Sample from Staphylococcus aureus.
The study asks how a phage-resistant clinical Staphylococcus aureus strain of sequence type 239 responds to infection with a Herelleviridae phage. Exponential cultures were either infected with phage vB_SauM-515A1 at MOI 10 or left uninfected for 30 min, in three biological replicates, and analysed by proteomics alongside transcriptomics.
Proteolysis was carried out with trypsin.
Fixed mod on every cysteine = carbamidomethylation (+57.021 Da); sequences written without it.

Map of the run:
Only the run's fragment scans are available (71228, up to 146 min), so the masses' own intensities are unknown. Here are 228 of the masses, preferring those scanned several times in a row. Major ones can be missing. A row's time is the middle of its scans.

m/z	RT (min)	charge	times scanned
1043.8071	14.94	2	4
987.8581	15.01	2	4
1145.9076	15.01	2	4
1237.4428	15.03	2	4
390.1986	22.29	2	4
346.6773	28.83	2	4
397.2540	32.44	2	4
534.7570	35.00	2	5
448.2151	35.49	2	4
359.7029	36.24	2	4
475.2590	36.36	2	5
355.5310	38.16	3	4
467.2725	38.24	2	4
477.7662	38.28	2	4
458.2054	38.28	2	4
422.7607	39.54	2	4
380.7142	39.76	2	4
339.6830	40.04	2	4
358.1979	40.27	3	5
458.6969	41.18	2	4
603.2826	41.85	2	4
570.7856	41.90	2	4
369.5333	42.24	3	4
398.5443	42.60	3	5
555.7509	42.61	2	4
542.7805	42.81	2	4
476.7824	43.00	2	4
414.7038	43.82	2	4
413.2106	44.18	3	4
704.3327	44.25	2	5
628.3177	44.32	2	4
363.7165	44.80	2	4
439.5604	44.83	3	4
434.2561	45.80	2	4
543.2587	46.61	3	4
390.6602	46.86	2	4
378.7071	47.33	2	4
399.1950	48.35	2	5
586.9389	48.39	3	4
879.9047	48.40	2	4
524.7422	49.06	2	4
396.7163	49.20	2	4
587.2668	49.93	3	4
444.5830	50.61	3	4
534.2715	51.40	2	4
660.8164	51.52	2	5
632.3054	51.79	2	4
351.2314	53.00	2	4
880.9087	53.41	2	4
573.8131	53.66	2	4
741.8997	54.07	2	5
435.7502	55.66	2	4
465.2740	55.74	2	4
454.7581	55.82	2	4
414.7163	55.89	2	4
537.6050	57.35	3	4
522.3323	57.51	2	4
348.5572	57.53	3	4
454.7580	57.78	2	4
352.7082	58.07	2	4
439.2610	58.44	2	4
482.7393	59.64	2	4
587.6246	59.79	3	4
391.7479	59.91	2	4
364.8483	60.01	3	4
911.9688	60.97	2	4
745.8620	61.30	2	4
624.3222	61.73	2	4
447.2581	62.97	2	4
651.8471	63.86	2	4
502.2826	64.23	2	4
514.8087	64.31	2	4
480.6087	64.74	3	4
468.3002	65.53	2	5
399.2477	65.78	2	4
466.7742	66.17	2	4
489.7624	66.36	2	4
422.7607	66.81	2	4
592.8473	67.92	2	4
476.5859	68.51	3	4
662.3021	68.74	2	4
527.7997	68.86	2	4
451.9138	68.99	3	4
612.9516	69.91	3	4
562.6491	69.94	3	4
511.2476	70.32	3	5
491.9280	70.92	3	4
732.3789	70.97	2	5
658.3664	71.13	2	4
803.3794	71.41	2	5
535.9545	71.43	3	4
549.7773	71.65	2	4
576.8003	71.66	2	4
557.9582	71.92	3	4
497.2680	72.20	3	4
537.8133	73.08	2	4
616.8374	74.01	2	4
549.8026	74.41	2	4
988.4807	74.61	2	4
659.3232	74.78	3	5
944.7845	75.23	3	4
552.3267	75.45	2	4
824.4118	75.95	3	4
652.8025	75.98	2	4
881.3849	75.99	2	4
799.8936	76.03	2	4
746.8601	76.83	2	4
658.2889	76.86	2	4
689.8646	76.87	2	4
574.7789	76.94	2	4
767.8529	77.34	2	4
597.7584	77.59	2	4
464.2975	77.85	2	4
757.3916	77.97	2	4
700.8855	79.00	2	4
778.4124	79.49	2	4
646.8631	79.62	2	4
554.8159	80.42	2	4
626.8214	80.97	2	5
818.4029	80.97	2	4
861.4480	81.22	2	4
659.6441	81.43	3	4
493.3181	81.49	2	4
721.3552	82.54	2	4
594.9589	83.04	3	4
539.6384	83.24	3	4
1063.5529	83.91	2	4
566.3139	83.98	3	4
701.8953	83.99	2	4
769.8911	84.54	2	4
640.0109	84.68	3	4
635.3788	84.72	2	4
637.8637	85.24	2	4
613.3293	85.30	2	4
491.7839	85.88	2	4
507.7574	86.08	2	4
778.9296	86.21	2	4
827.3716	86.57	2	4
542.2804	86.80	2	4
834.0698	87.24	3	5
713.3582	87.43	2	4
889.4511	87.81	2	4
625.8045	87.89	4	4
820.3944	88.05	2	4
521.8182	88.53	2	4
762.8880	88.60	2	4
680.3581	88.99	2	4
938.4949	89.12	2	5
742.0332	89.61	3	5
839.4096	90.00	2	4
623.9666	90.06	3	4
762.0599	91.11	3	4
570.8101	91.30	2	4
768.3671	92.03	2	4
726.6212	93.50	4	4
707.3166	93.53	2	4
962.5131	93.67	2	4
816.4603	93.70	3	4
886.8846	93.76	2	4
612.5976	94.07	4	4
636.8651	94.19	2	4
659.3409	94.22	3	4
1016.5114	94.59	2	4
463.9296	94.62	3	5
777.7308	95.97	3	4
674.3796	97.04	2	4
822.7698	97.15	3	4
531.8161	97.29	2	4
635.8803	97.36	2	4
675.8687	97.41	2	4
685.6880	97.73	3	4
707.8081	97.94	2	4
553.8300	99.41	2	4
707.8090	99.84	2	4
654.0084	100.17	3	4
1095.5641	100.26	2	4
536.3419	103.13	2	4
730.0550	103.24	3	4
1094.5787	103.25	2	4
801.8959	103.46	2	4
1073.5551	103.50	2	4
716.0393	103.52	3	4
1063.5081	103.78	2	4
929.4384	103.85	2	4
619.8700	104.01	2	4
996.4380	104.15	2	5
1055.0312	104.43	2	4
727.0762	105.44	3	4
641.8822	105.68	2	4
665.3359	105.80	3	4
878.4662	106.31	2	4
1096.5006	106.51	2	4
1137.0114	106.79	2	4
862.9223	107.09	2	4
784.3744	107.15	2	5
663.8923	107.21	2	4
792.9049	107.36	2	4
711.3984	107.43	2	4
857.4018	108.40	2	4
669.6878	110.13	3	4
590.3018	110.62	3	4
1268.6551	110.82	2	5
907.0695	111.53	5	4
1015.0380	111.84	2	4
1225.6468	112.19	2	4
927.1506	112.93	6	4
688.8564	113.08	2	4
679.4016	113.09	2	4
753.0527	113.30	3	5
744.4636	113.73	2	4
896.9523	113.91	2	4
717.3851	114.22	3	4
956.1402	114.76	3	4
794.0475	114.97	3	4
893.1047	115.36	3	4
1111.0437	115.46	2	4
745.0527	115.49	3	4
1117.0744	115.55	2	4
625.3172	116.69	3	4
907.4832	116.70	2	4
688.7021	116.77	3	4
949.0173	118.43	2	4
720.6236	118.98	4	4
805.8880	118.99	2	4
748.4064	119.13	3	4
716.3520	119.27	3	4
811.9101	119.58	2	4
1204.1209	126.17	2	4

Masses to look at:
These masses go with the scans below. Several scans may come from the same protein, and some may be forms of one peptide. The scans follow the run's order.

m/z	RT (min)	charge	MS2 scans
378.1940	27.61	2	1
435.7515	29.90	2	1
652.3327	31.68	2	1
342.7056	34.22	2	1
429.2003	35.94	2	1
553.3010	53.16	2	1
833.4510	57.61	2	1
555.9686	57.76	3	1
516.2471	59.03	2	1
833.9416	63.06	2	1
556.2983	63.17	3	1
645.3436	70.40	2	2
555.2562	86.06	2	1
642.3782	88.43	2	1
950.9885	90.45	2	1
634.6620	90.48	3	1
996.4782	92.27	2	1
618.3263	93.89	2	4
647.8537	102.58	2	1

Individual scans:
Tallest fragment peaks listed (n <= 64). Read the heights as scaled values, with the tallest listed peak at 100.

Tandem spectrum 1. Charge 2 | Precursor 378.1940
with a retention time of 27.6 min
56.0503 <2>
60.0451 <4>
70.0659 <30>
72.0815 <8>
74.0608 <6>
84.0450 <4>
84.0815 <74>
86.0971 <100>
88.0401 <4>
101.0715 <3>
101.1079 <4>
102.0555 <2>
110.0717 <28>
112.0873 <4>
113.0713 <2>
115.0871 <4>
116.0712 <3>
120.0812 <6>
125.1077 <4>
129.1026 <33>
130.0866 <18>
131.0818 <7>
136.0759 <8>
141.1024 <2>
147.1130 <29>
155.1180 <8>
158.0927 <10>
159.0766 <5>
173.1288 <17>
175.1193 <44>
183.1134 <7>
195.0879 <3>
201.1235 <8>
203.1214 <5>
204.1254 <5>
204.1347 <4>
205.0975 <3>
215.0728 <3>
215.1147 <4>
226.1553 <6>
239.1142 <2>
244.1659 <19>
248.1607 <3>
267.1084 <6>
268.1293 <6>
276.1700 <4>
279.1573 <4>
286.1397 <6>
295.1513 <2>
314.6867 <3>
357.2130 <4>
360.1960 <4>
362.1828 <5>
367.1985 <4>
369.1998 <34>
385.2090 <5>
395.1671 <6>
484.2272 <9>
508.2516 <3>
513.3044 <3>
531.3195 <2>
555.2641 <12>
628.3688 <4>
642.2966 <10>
ID: LSADGHR, 0.99
From: Thymidine kinase (tdk, P65230)
Labelled peaks: 60.0451 Imm-S, 86.0971 Imm-L/I, 88.0401 Imm-D, 110.0717 Imm-H, 112.0873 Imm-R-NH3, 131.0818 internal-SA-CO, 158.0927 y1-NH3, 159.0766 internal-SA, 173.1288 a2, 175.1193 y1, 183.1134 b2-H2O, 195.0879 internal-GH, 201.1235 b2, 244.1659 a3, 295.1513 y2-NH3, 369.1998 y3, 484.2272 y4, 555.2641 y5, 642.2966 y6

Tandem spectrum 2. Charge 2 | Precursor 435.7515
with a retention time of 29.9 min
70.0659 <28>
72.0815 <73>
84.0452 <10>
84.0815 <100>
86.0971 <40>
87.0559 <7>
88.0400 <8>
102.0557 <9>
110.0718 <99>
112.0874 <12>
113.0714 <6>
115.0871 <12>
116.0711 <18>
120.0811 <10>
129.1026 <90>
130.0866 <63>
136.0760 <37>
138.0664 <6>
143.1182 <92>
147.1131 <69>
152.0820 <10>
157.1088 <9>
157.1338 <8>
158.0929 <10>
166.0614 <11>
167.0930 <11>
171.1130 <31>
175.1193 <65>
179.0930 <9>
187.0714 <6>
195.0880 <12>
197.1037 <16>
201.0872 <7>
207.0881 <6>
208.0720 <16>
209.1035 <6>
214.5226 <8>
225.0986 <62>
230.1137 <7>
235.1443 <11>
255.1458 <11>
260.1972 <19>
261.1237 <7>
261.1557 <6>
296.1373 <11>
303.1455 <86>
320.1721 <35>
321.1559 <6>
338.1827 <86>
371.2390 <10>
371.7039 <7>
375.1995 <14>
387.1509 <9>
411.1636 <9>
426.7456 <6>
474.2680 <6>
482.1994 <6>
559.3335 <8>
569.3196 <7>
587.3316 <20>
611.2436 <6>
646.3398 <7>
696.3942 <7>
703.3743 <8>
ID: RPFVSHK, 0.90
From: Lactonase drp35 (drp35, Q99QV3)
Labelled peaks: 70.0659 Imm-P, 72.0815 Imm-V, 84.0815 Imm-K-NH3, 110.0718 Imm-H, 112.0874 Imm-R-NH3, 120.0811 Imm-F, 129.1026 y1-H2O, 130.0866 y1-NH3, 147.1131 y1, 426.7456 prec-H2O 2+, 559.3335 a5, 569.3196 b5-H2O, 587.3316 b5, 696.3942 y6-H2O

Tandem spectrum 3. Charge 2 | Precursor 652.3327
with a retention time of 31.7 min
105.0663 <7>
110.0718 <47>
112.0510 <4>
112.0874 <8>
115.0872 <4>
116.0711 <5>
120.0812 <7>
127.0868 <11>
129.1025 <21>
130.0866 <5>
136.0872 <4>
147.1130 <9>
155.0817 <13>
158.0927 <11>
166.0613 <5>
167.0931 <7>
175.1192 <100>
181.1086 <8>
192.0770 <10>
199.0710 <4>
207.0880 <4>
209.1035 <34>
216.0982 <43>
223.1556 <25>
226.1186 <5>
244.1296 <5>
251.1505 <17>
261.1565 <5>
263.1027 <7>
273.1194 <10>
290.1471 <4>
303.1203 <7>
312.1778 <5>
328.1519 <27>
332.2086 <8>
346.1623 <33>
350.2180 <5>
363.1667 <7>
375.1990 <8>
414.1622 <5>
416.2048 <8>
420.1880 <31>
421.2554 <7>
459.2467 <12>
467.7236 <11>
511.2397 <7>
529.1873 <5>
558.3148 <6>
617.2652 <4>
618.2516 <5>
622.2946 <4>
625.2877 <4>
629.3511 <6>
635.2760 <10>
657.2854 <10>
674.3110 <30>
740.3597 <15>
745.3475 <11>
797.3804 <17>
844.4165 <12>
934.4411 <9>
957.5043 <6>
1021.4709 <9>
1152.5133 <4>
ID: AHHIVAPSDNNK selected as M+1, 0.99
From: Thymidine kinase (tdk, P65230)
Labelled peaks: 110.0718 Imm-H, 129.1025 y1-H2O, 130.0866 y1-NH3, 147.1130 y1, 181.1086 a2, 209.1035 b2, 244.1296 y2-NH3, 261.1565 y2, 328.1519 b3-H2O, 346.1623 b3, 350.2180 internal-HIV, 375.1990 y3, 414.1622 internal-PSDN, 421.2554 internal-HIVA, 459.2467 b4, 558.3148 b5, 629.3511 b6, 657.2854 y6-NH3, 674.3110 y6, 745.3475 y7, 844.4165 y8, 957.5043 y9

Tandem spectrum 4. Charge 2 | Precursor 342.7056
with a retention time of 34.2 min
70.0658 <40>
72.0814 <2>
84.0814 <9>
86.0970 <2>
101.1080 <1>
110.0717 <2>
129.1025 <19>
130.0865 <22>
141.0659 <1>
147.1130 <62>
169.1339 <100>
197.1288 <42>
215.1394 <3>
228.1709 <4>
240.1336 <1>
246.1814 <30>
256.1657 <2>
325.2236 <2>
ID: ANPAAIK, 0.60
From: Lactonase drp35 (drp35, Q99QV3), if the peptide is right
Labelled peaks: 70.0658 Imm-P, 84.0814 Imm-K-NH3, 86.0970 Imm-L/I, 101.1080 Imm-K, 129.1025 y1-H2O, 130.0865 y1-NH3, 147.1130 y1, 240.1336 internal-PAA, 256.1657 internal-AAI

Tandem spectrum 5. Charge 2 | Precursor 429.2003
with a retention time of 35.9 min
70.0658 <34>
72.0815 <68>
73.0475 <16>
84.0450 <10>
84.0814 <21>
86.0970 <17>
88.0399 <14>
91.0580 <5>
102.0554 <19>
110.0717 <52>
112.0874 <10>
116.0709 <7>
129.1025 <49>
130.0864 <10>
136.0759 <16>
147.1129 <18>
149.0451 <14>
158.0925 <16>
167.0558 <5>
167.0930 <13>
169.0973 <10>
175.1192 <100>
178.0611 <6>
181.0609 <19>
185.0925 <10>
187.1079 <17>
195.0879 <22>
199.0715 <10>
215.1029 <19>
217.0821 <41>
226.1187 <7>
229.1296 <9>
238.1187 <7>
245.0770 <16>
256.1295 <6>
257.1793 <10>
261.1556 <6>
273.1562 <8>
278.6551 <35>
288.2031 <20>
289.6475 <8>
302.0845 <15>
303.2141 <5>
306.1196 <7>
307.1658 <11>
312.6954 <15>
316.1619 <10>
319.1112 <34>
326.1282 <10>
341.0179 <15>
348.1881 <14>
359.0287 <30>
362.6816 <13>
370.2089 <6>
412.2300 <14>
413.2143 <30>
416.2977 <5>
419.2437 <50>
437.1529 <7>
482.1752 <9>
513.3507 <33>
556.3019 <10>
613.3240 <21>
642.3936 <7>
ID: DEGHMLR, 0.99
From: Lactonase drp35 (drp35, Q99QV3)
Labelled peaks: 84.0450 Imm-E-H2O, 86.0970 Imm-L/I, 88.0399 a1, 102.0554 Imm-E, 110.0717 Imm-H, 112.0874 Imm-R-NH3, 158.0925 y1-NH3, 175.1192 y1, 217.0821 a2, 245.0770 b2, 278.6551 y4 2+, 288.2031 y2, 307.1658 y5 2+, 326.1282 internal-GHM, 362.6816 y6-H2O 2+, 419.2437 y3, 556.3019 y4, 613.3240 y5

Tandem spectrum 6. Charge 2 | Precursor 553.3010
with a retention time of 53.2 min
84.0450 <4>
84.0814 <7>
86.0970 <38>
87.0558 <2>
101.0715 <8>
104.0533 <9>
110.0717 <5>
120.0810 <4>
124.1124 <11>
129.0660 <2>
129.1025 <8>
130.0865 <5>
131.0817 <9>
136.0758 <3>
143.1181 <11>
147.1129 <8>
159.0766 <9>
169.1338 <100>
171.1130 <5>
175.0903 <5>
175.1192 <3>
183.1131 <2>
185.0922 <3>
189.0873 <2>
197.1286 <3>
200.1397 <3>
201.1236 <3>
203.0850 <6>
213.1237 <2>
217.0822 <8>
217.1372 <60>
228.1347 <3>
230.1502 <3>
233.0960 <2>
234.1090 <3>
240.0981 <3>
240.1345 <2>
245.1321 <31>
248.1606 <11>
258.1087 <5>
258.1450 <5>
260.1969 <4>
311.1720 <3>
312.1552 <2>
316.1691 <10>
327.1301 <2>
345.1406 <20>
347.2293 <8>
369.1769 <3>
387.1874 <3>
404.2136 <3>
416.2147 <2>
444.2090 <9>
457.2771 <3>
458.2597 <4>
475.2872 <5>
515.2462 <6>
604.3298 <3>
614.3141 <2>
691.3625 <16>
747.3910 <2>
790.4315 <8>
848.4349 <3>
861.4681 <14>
ID: LMAVSEQVTK, 0.99
From: Thymidine kinase (tdk, P65230)
Labelled peaks: 84.0450 Imm-E-H2O, 84.0814 Imm-K-NH3, 86.0970 Imm-L/I, 101.0715 Imm-Q, 104.0533 Imm-M, 129.1025 y1-H2O, 130.0865 y1-NH3, 143.1181 internal-AV-CO, 147.1129 y1, 171.1130 internal-AV, 175.0903 internal-MA-CO, 183.1131 internal-VT-H2O, 189.0873 internal-SE-CO, 200.1397 internal-QV-CO, 201.1236 internal-VT, 203.0850 internal-MA, 217.0822 internal-SE, 217.1372 a2, 228.1347 internal-QV, 230.1502 y2-H2O, 240.0981 internal-EQ-H2O, 240.1345 internal-AVS-H2O, 245.1321 b2, 248.1606 y2, 258.1087 internal-EQ, 258.1450 internal-AVS, 316.1691 b3, 327.1301 internal-SEQ-H2O, 345.1406 internal-SEQ, 347.2293 y3, 387.1874 internal-AVSE, 444.2090 internal-VSEQ, 457.2771 y4-H2O, 458.2597 y4-NH3, 475.2872 y4, 604.3298 y5, 691.3625 y6, 790.4315 y7, 861.4681 y8

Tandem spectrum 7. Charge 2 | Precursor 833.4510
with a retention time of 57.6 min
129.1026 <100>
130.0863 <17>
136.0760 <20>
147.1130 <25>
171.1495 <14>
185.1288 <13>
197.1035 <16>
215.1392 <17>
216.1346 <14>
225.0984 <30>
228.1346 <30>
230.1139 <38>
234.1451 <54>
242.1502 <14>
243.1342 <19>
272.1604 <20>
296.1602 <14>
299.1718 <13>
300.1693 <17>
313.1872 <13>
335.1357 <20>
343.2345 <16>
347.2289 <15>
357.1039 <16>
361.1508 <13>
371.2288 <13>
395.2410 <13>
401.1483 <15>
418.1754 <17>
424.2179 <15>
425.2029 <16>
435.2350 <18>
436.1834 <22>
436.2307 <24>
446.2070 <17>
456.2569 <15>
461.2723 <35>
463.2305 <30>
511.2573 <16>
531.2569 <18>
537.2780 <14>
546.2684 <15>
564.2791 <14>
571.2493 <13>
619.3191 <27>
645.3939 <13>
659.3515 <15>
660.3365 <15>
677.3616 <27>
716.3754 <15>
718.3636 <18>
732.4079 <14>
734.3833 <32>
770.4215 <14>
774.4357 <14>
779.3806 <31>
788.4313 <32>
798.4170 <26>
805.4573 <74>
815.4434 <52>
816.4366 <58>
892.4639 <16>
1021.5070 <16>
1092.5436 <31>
ID: VVSHNGNAIEAINISK, 0.99
From: Thymidine kinase (tdk, P65230)
Labelled peaks: 129.1026 y1-H2O, 130.0863 y1-NH3, 147.1130 y1, 171.1495 a2, 216.1346 y2-H2O, 234.1451 y2, 299.1718 internal-NAI, 347.2289 y3, 461.2723 y4, 511.2573 b10 2+, 537.2780 b5, 645.3939 y6, 660.3365 b13 2+, 734.3833 y14 2+, 774.4357 y7, 779.3806 b8, 892.4639 b9, 1021.5070 b10, 1092.5436 b11

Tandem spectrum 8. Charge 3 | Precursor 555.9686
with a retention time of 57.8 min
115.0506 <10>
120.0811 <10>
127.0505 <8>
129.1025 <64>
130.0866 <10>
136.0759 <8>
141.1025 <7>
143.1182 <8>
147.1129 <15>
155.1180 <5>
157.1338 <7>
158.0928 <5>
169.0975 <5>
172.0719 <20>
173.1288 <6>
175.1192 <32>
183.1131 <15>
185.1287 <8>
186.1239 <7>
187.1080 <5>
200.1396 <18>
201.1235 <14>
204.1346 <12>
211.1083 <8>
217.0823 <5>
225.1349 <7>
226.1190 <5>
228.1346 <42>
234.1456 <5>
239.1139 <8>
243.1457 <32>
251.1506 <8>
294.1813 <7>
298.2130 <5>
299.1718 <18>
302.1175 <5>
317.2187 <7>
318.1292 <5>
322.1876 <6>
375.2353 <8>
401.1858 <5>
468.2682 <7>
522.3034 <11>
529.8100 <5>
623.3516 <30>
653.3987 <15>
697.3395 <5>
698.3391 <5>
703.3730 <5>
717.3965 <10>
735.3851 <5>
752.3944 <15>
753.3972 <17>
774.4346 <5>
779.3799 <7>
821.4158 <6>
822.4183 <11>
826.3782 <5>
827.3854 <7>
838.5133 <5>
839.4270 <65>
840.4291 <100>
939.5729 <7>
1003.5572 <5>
The same neutral mass as scan 7, at another charge and at about the same time. Shared peaks include scan 7's b8, y1, y2 and y7.
ID: VVSHNGNAIEAINISK, 0.90
From: Thymidine kinase (tdk, P65230)
Labelled peaks: 129.1025 y1-H2O, 130.0866 y1-NH3, 147.1129 y1, 234.1456 y2, 774.4346 y7, 779.3799 b8
Looks chimeric with: GGGVSETFTVR [z=2] - 115.0506 b2, 172.0719 b3, 175.1192 y1, 375.2353 y3, 522.3034 y4, 623.3516 y5, 752.3944 y6, 839.4270 y7

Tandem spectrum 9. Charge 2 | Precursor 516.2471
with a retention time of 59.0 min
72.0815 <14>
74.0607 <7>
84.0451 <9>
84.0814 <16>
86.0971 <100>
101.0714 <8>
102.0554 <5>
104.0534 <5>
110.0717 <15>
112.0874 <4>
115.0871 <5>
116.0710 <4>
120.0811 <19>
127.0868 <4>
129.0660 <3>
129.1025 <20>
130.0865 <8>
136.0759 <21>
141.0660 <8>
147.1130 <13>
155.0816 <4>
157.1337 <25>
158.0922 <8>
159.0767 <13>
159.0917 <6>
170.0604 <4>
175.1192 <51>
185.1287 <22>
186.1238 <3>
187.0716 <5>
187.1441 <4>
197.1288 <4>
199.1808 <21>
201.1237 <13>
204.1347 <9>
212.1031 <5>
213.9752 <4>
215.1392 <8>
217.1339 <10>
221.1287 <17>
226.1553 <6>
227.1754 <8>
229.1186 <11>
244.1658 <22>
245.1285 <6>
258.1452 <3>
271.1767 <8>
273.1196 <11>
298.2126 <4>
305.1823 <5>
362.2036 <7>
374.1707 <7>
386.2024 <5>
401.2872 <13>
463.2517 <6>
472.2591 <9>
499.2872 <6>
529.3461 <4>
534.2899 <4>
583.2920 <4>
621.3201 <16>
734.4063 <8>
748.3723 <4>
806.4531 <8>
ID: GEPFEPMPK, 0.90
From: Thymidine kinase (tdk, P65230)
Labelled peaks: 84.0451 Imm-E-H2O, 84.0814 Imm-K-NH3, 102.0554 Imm-E, 104.0534 Imm-M, 120.0811 Imm-F, 129.1025 y1-H2O, 130.0865 y1-NH3, 147.1130 y1, 159.0767 a2, 187.0716 b2, 226.1553 y2-H2O, 244.1658 y2, 472.2591 y4, 583.2920 y5-H2O, 748.3723 y6
Looks chimeric with: ALIISATGTGK [z=2] - 185.1287 b2, 204.1347 y2, 298.2126 b3, 305.1823 y3, 362.2036 y4, 463.2517 y5, 534.2899 y6, 621.3201 y7, 734.4063 y8

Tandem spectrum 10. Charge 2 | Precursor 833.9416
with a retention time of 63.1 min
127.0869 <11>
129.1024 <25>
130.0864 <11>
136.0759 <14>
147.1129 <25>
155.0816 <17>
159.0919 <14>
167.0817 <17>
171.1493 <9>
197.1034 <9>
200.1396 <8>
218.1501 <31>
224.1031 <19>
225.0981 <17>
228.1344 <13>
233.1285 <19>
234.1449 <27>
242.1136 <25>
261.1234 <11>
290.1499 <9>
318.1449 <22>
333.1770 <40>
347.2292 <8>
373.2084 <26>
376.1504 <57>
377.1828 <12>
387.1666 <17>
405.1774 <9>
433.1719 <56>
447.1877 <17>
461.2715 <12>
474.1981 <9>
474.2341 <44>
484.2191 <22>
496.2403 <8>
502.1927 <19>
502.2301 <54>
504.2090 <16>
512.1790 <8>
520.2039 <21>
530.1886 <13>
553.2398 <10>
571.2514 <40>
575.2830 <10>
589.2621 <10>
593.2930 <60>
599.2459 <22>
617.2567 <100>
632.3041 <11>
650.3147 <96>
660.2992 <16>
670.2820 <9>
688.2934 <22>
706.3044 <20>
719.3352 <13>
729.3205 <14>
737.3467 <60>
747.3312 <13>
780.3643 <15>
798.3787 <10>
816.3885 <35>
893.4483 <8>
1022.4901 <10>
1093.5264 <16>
Relative to scan 7, this peptide measures about 0.98 Da heavier. The peaks in common include that scan's y1, y2, y3 and y4. Moved by the same mass: that scan's b8 to 780.3643, b9 to 893.4483, b10 to 1022.4901, b11 to 1093.5264.
ID: VVSHN[Deamidated]GNAIEAINISK, 0.70; or VVSHNGN[Deamidated]AIEAINISK, 0.10
The doubt is over which residue is modified.
From: Thymidine kinase (tdk, P65230), if the peptide is right
Labelled peaks (first sequence): 129.1024 y1-H2O, 130.0864 y1-NH3, 147.1129 y1, 171.1493 a2, 234.1449 y2, 347.2292 y3, 461.2715 y4, 780.3643 b8, 893.4483 b9, 1022.4901 b10, 1093.5264 b11

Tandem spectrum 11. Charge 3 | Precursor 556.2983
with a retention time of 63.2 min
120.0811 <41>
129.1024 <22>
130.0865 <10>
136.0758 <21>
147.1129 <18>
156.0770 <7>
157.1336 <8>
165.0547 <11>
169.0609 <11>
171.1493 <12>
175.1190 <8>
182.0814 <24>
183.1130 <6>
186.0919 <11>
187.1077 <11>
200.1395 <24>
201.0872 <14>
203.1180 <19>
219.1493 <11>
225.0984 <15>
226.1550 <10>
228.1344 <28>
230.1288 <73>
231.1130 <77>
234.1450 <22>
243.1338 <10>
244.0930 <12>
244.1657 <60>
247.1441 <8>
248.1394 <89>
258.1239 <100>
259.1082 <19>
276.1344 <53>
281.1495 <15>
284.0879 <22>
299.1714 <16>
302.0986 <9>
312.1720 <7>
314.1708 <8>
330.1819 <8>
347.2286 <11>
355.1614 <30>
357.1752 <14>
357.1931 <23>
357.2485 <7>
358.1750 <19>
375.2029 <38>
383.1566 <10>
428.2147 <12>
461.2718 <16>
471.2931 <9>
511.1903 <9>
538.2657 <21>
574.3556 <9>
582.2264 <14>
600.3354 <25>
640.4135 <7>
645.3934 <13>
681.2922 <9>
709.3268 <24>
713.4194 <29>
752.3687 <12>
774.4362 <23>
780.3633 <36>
Relative to scan 7, this peptide measures about 0.99 Da heavier. Shared peaks include that scan's y1, y2, y3, y4, y6 and y7. Moved by the same mass: scan 7's b5 to 538.2657, b8 to 780.3633.
ID: VVSHN[Deamidated]GNAIEAINISK, 0.85; or VVSHNGN[Deamidated]AIEAINISK, 0.05
The doubt is over which residue is modified.
From: Thymidine kinase (tdk, P65230)
Labelled peaks (first sequence): 129.1024 y1-H2O, 130.0865 y1-NH3, 147.1129 y1, 171.1493 a2, 203.1180 b4-H2O 2+, 234.1450 y2, 299.1714 internal-NAI, 314.1708 internal-AIE, 347.2286 y3, 428.2147 internal-NAIE, 461.2718 y4, 538.2657 b5, 574.3556 y5, 645.3934 y6, 709.3268 b7, 752.3687 b15-NH3 2+, 774.4362 y7, 780.3633 b8

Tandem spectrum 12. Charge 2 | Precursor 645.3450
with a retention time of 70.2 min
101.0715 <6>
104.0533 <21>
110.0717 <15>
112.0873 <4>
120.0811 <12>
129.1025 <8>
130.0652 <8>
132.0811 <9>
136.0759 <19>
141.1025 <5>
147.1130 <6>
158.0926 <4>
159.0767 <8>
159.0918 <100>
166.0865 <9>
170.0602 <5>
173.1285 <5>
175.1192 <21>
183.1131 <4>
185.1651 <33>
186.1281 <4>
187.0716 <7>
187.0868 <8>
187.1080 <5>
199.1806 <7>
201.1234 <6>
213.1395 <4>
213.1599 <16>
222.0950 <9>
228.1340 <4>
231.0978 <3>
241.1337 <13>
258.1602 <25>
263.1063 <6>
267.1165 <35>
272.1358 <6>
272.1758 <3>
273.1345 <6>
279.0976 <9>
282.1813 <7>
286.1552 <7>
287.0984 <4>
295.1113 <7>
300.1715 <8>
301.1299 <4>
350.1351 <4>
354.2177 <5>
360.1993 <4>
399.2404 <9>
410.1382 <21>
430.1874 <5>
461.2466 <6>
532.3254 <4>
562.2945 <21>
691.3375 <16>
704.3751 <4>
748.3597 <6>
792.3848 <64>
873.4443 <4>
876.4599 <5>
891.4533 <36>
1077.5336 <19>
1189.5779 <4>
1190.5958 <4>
ID: VLWVTETTANR, 0.99
From: Lactonase drp35 (drp35, Q99QV3)
Labelled peaks: 112.0873 Imm-R-NH3, 158.0926 y1-NH3, 159.0918 Imm-W, 173.1285 internal-VT-CO, 175.1192 y1, 183.1131 internal-VT-H2O, 185.1651 a2, 201.1234 internal-VT, 213.1599 b2, 231.0978 internal-TE, 258.1602 internal-WV-CO, 272.1358 y2-NH3, 272.1758 internal-LW-CO, 273.1345 y5-NH3 2+, 286.1552 internal-WV, 300.1715 internal-LW, 360.1993 y3, 399.2404 b3, 461.2466 y4, 562.2945 y5, 691.3375 y6, 792.3848 y7, 873.4443 y8-H2O, 891.4533 y8, 1077.5336 y9

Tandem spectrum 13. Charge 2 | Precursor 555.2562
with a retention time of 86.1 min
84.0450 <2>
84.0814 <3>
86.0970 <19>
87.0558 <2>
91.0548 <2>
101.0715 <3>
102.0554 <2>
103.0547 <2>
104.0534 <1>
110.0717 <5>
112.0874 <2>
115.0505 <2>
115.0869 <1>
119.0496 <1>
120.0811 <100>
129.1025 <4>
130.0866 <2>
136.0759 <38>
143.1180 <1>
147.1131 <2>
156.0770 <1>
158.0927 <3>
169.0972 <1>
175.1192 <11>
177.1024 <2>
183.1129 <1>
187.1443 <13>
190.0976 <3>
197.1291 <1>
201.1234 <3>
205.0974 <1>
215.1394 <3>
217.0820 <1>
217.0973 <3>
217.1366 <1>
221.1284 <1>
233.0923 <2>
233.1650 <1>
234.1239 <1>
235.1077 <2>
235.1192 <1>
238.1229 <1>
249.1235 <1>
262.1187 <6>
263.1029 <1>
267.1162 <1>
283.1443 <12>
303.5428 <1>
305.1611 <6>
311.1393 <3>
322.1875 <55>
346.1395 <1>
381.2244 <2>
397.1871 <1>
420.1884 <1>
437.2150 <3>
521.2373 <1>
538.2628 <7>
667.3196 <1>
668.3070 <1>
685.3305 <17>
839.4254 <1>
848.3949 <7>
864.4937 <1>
ID: GGFYFTDFR, 0.99
From: Lactonase drp35 (drp35, Q99QV3)
Labelled peaks: 87.0558 a2, 112.0874 Imm-R-NH3, 115.0505 b2, 120.0811 Imm-F, 136.0759 Imm-Y, 158.0927 y1-NH3, 175.1192 y1, 177.1024 internal-GF-CO, 205.0974 internal-GF, 217.0820 internal-TD, 221.1284 internal-FT-CO, 234.1239 a3, 235.1077 internal-DF-CO, 249.1235 internal-FT, 262.1187 b3, 263.1029 internal-DF, 283.1443 internal-FY-CO, 305.1611 y2-NH3, 311.1393 internal-FY, 322.1875 y2, 420.1884 y3-NH3, 437.2150 y3, 521.2373 y4-NH3, 538.2628 y4, 667.3196 y5-H2O, 668.3070 y5-NH3, 685.3305 y5, 848.3949 y6

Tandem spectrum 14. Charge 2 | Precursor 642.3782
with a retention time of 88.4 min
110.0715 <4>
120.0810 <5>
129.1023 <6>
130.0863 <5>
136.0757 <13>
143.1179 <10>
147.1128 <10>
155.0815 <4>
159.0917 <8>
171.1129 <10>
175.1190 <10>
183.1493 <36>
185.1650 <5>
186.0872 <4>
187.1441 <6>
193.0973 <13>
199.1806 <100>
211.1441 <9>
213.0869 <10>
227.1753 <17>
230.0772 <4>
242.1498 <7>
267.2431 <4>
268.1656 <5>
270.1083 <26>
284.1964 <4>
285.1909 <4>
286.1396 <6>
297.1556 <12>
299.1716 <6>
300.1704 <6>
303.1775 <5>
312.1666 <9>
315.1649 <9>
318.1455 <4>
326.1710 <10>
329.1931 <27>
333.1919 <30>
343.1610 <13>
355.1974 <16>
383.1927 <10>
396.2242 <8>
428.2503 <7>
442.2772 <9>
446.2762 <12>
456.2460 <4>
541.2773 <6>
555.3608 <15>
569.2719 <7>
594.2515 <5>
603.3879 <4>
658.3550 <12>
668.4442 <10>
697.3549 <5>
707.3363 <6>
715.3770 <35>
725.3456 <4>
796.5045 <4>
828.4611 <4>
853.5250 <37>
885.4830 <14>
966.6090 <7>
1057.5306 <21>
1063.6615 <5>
ID: GYPIGQILIPGR, 0.99
From: Lactonase drp35 (drp35, Q99QV3)
Labelled peaks: 136.0757 Imm-Y, 175.1190 y1, 193.0973 a2, 268.1656 internal-PIG, 299.1716 internal-IGQ, 312.1666 y3-NH3, 318.1455 b3, 329.1931 y3, 396.2242 internal-PIGQ, 442.2772 y4, 555.3608 y5, 668.4442 y6, 796.5045 y7, 853.5250 y8, 966.6090 y9, 1063.6615 y10

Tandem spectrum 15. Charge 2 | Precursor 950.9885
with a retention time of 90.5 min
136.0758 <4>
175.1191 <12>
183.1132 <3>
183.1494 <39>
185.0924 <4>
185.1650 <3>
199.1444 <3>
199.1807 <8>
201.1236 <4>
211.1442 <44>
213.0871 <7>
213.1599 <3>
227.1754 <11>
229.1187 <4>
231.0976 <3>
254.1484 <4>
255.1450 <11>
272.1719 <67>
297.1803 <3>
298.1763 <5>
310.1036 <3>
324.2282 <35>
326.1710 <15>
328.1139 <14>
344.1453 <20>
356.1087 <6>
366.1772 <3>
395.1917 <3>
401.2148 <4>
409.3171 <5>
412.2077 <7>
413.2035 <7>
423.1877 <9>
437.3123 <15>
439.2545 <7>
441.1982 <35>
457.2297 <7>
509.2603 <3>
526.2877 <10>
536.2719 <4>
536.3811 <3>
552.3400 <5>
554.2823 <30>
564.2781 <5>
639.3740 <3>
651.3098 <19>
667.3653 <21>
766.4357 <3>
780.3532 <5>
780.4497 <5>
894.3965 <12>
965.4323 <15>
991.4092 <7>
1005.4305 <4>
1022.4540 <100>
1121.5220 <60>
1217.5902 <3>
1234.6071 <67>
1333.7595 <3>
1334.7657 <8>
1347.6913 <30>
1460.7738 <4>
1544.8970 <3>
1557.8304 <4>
ID: IDDPIILVGANESYEPR, 0.99
From: Thymidine kinase (tdk, P65230)
Labelled peaks: 136.0758 Imm-Y, 175.1191 y1, 183.1494 internal-PI-CO, 185.0924 internal-DP-CO, 185.1650 internal-LV-CO, 199.1807 internal-II-CO, 201.1236 a2, 211.1442 internal-PI, 213.0871 internal-DP, 213.1599 internal-LV, 227.1754 internal-II, 229.1187 b2, 255.1450 y2-NH3, 272.1719 y2, 324.2282 internal-PII, 326.1710 internal-DPI, 328.1139 internal-DDP, 344.1453 b3, 401.2148 y3, 413.2035 a4, 423.1877 b4-H2O, 437.3123 internal-PIIL, 439.2545 internal-DPII, 441.1982 b4, 526.2877 a5, 536.2719 b5-H2O, 536.3811 internal-PIILV, 554.2823 b5, 564.2781 y4, 639.3740 a6, 651.3098 y5, 667.3653 b6, 780.3532 y6, 780.4497 b7, 894.3965 y7, 965.4323 y8, 1005.4305 y9-NH3, 1022.4540 y9, 1121.5220 y10, 1217.5902 y11-NH3, 1234.6071 y11, 1347.6913 y12, 1460.7738 y13, 1557.8304 y14

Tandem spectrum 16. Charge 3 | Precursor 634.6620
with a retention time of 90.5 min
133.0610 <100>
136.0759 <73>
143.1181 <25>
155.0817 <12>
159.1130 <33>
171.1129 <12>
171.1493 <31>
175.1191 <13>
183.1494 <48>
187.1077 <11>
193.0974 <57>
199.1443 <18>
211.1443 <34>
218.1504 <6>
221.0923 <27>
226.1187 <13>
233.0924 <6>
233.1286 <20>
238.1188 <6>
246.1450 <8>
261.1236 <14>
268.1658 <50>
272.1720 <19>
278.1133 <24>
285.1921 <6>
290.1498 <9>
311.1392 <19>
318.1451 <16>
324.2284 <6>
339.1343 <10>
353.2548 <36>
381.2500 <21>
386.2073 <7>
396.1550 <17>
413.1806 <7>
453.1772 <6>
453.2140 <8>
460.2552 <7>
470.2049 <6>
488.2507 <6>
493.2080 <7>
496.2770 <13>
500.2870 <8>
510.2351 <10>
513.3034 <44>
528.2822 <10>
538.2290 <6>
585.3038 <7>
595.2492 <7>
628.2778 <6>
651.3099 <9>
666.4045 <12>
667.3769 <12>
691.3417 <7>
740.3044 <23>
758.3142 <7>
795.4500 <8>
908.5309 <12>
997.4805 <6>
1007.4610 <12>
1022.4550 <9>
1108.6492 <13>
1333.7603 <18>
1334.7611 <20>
ID: IDDPIILVGANESYEPR selected as M+1, 0.70
From: Thymidine kinase (tdk, P65230), if the peptide is right
Labelled peaks: 136.0759 Imm-Y, 175.1191 y1, 272.1720 y2, 651.3099 y5, 1022.4550 y9

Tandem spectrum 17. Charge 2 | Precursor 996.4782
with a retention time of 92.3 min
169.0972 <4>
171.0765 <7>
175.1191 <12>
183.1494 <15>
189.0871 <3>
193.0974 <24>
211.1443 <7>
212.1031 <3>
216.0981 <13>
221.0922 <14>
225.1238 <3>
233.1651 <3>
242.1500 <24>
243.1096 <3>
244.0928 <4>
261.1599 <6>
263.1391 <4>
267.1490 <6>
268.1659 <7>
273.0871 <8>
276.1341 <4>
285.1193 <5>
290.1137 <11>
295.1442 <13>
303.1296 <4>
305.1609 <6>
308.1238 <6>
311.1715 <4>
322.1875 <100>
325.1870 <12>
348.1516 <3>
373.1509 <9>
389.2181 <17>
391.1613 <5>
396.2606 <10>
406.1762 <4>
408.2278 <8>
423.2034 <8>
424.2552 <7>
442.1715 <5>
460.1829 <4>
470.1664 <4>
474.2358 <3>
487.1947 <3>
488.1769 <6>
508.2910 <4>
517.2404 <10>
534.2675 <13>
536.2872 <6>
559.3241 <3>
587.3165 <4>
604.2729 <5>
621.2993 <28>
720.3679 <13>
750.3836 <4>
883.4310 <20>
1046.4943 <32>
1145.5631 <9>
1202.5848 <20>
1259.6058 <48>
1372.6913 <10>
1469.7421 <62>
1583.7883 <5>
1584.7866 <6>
ID: GYSTNPLGGVYYVSPDFR, 0.99
From: Lactonase drp35 (drp35, Q99QV3)
Labelled peaks: 171.0765 internal-ST-H2O, 175.1191 y1, 183.1494 internal-PL-CO, 189.0871 internal-ST, 193.0974 a2, 211.1443 internal-PL, 212.1031 internal-NP, 216.0981 internal-TN, 221.0922 b2, 263.1391 internal-VY, 268.1659 internal-PLG, 285.1193 internal-STN-H2O, 290.1137 b3-H2O, 303.1296 internal-STN, 305.1609 y2-NH3, 308.1238 b3, 322.1875 y2, 325.1870 internal-NPL, 391.1613 b4-H2O, 424.2552 internal-PLGGV, 517.2404 y4-NH3, 534.2675 y4, 587.3165 internal-PLGGVY, 604.2729 y5-NH3, 621.2993 y5, 720.3679 y6, 883.4310 y7, 1046.4943 y8, 1145.5631 y9, 1202.5848 y10, 1259.6058 y11, 1372.6913 y12, 1469.7421 y13, 1583.7883 y14, 1584.7866 y14 isotope

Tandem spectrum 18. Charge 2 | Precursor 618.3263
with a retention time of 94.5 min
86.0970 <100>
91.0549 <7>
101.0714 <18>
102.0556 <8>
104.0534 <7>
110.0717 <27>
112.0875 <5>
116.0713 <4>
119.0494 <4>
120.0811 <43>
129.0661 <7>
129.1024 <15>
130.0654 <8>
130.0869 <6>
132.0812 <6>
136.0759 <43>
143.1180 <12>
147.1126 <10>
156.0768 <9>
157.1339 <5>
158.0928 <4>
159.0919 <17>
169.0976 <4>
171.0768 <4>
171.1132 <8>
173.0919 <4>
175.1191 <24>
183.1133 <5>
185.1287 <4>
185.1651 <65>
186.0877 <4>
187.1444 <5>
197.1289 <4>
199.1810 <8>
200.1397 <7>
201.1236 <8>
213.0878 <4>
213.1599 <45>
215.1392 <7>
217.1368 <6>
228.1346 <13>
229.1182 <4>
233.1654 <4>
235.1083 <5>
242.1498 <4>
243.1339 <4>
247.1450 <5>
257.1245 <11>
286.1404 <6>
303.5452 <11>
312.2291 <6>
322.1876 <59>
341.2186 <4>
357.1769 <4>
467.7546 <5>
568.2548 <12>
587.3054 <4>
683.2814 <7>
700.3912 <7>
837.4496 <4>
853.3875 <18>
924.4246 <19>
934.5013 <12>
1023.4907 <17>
ID: VIVAGLDMDFR, 0.99
From: Thymidine kinase (tdk, P65230)
Labelled peaks: 86.0970 Imm-L/I, 101.0714 internal-AG-CO, 104.0534 Imm-M, 112.0875 Imm-R-NH3, 120.0811 Imm-F, 129.0661 internal-AG, 143.1180 internal-VA-CO, 158.0928 y1-NH3, 171.1132 internal-VA, 175.1191 y1, 185.1651 a2, 201.1236 internal-LD-CO, 213.1599 b2, 228.1346 internal-VAG, 229.1182 internal-LD, 242.1498 internal-AGL, 286.1404 internal-GLD, 312.2291 b3, 322.1876 y2, 341.2186 internal-IVAG, 357.1769 internal-AGLD, 568.2548 y4, 683.2814 y5, 853.3875 y7, 924.4246 y8, 1023.4907 y9

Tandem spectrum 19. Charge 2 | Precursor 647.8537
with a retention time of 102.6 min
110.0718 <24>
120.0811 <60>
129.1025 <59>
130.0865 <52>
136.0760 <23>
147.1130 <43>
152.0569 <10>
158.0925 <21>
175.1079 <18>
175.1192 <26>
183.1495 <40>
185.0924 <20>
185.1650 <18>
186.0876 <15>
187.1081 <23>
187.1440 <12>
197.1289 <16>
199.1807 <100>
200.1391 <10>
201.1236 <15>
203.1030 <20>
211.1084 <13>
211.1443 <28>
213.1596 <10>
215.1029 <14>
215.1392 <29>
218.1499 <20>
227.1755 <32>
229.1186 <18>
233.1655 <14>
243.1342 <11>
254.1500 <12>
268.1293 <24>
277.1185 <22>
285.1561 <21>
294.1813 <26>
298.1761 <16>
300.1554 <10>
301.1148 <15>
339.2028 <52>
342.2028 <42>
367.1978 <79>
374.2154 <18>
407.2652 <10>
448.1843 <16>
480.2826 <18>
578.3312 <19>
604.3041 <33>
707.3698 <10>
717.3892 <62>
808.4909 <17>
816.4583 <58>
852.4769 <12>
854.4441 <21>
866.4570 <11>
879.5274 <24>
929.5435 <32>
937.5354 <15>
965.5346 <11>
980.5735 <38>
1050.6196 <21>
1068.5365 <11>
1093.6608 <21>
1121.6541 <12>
ID: LLDVFEGNIFK, 0.99
From: Lactonase drp35 (drp35, Q99QV3)
Labelled peaks: 120.0811 Imm-F, 129.1025 y1-H2O, 130.0865 y1-NH3, 147.1130 y1, 199.1807 a2, 227.1755 b2, 285.1561 internal-GNI, 294.1813 y2, 301.1148 internal-EGN, 342.2028 b3, 407.2652 y3, 448.1843 internal-FEGN, 578.3312 y5, 707.3698 y6, 717.3892 b6, 854.4441 y7, 1068.5365 y9

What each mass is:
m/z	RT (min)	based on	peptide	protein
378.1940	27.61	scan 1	LSADGHR	tdk
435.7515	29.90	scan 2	RPFVSHK	drp35
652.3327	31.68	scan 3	AHHIVAPSDNNK selected as M+1	tdk
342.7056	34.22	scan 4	ANPAAIK (uncertain)	drp35, if the peptide is right
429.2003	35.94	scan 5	DEGHMLR	drp35
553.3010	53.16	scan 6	LMAVSEQVTK	tdk
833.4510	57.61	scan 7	VVSHNGNAIEAINISK	tdk
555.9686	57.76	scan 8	VVSHNGNAIEAINISK	tdk
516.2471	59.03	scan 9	GEPFEPMPK	tdk
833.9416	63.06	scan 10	VVSHN[Deamidated]GNAIEAINISK (uncertain)	tdk, if the peptide is right
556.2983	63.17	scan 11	VVSHN[Deamidated]GNAIEAINISK (site uncertain)	tdk
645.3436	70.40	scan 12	VLWVTETTANR	drp35
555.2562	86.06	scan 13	GGFYFTDFR	drp35
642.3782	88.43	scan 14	GYPIGQILIPGR	drp35
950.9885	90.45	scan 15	IDDPIILVGANESYEPR	tdk
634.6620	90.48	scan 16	IDDPIILVGANESYEPR selected as M+1 (uncertain)	tdk, if the peptide is right
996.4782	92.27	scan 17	GYSTNPLGGVYYVSPDFR	drp35
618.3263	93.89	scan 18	VIVAGLDMDFR	tdk
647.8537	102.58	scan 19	LLDVFEGNIFK	drp35

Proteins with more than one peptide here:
- Scans 1, 3, 6, 7, 8, 9, 11, 15 and 18: 7 peptides of Thymidine kinase (tdk, P65230). These scans cover residues 55-70, 104-140, 166-182 and 185-196 of its 199 residues. Scans 10 and 16 may belong here too.
- Scans 2, 5, 12, 13, 14, 17 and 19: 7 peptides of Lactonase drp35 (drp35, Q99QV3). These scans cover residues 59-69, 79-85, 145-171, 194-204 and 262-280 of its 324 residues. Scan 4 may belong here too.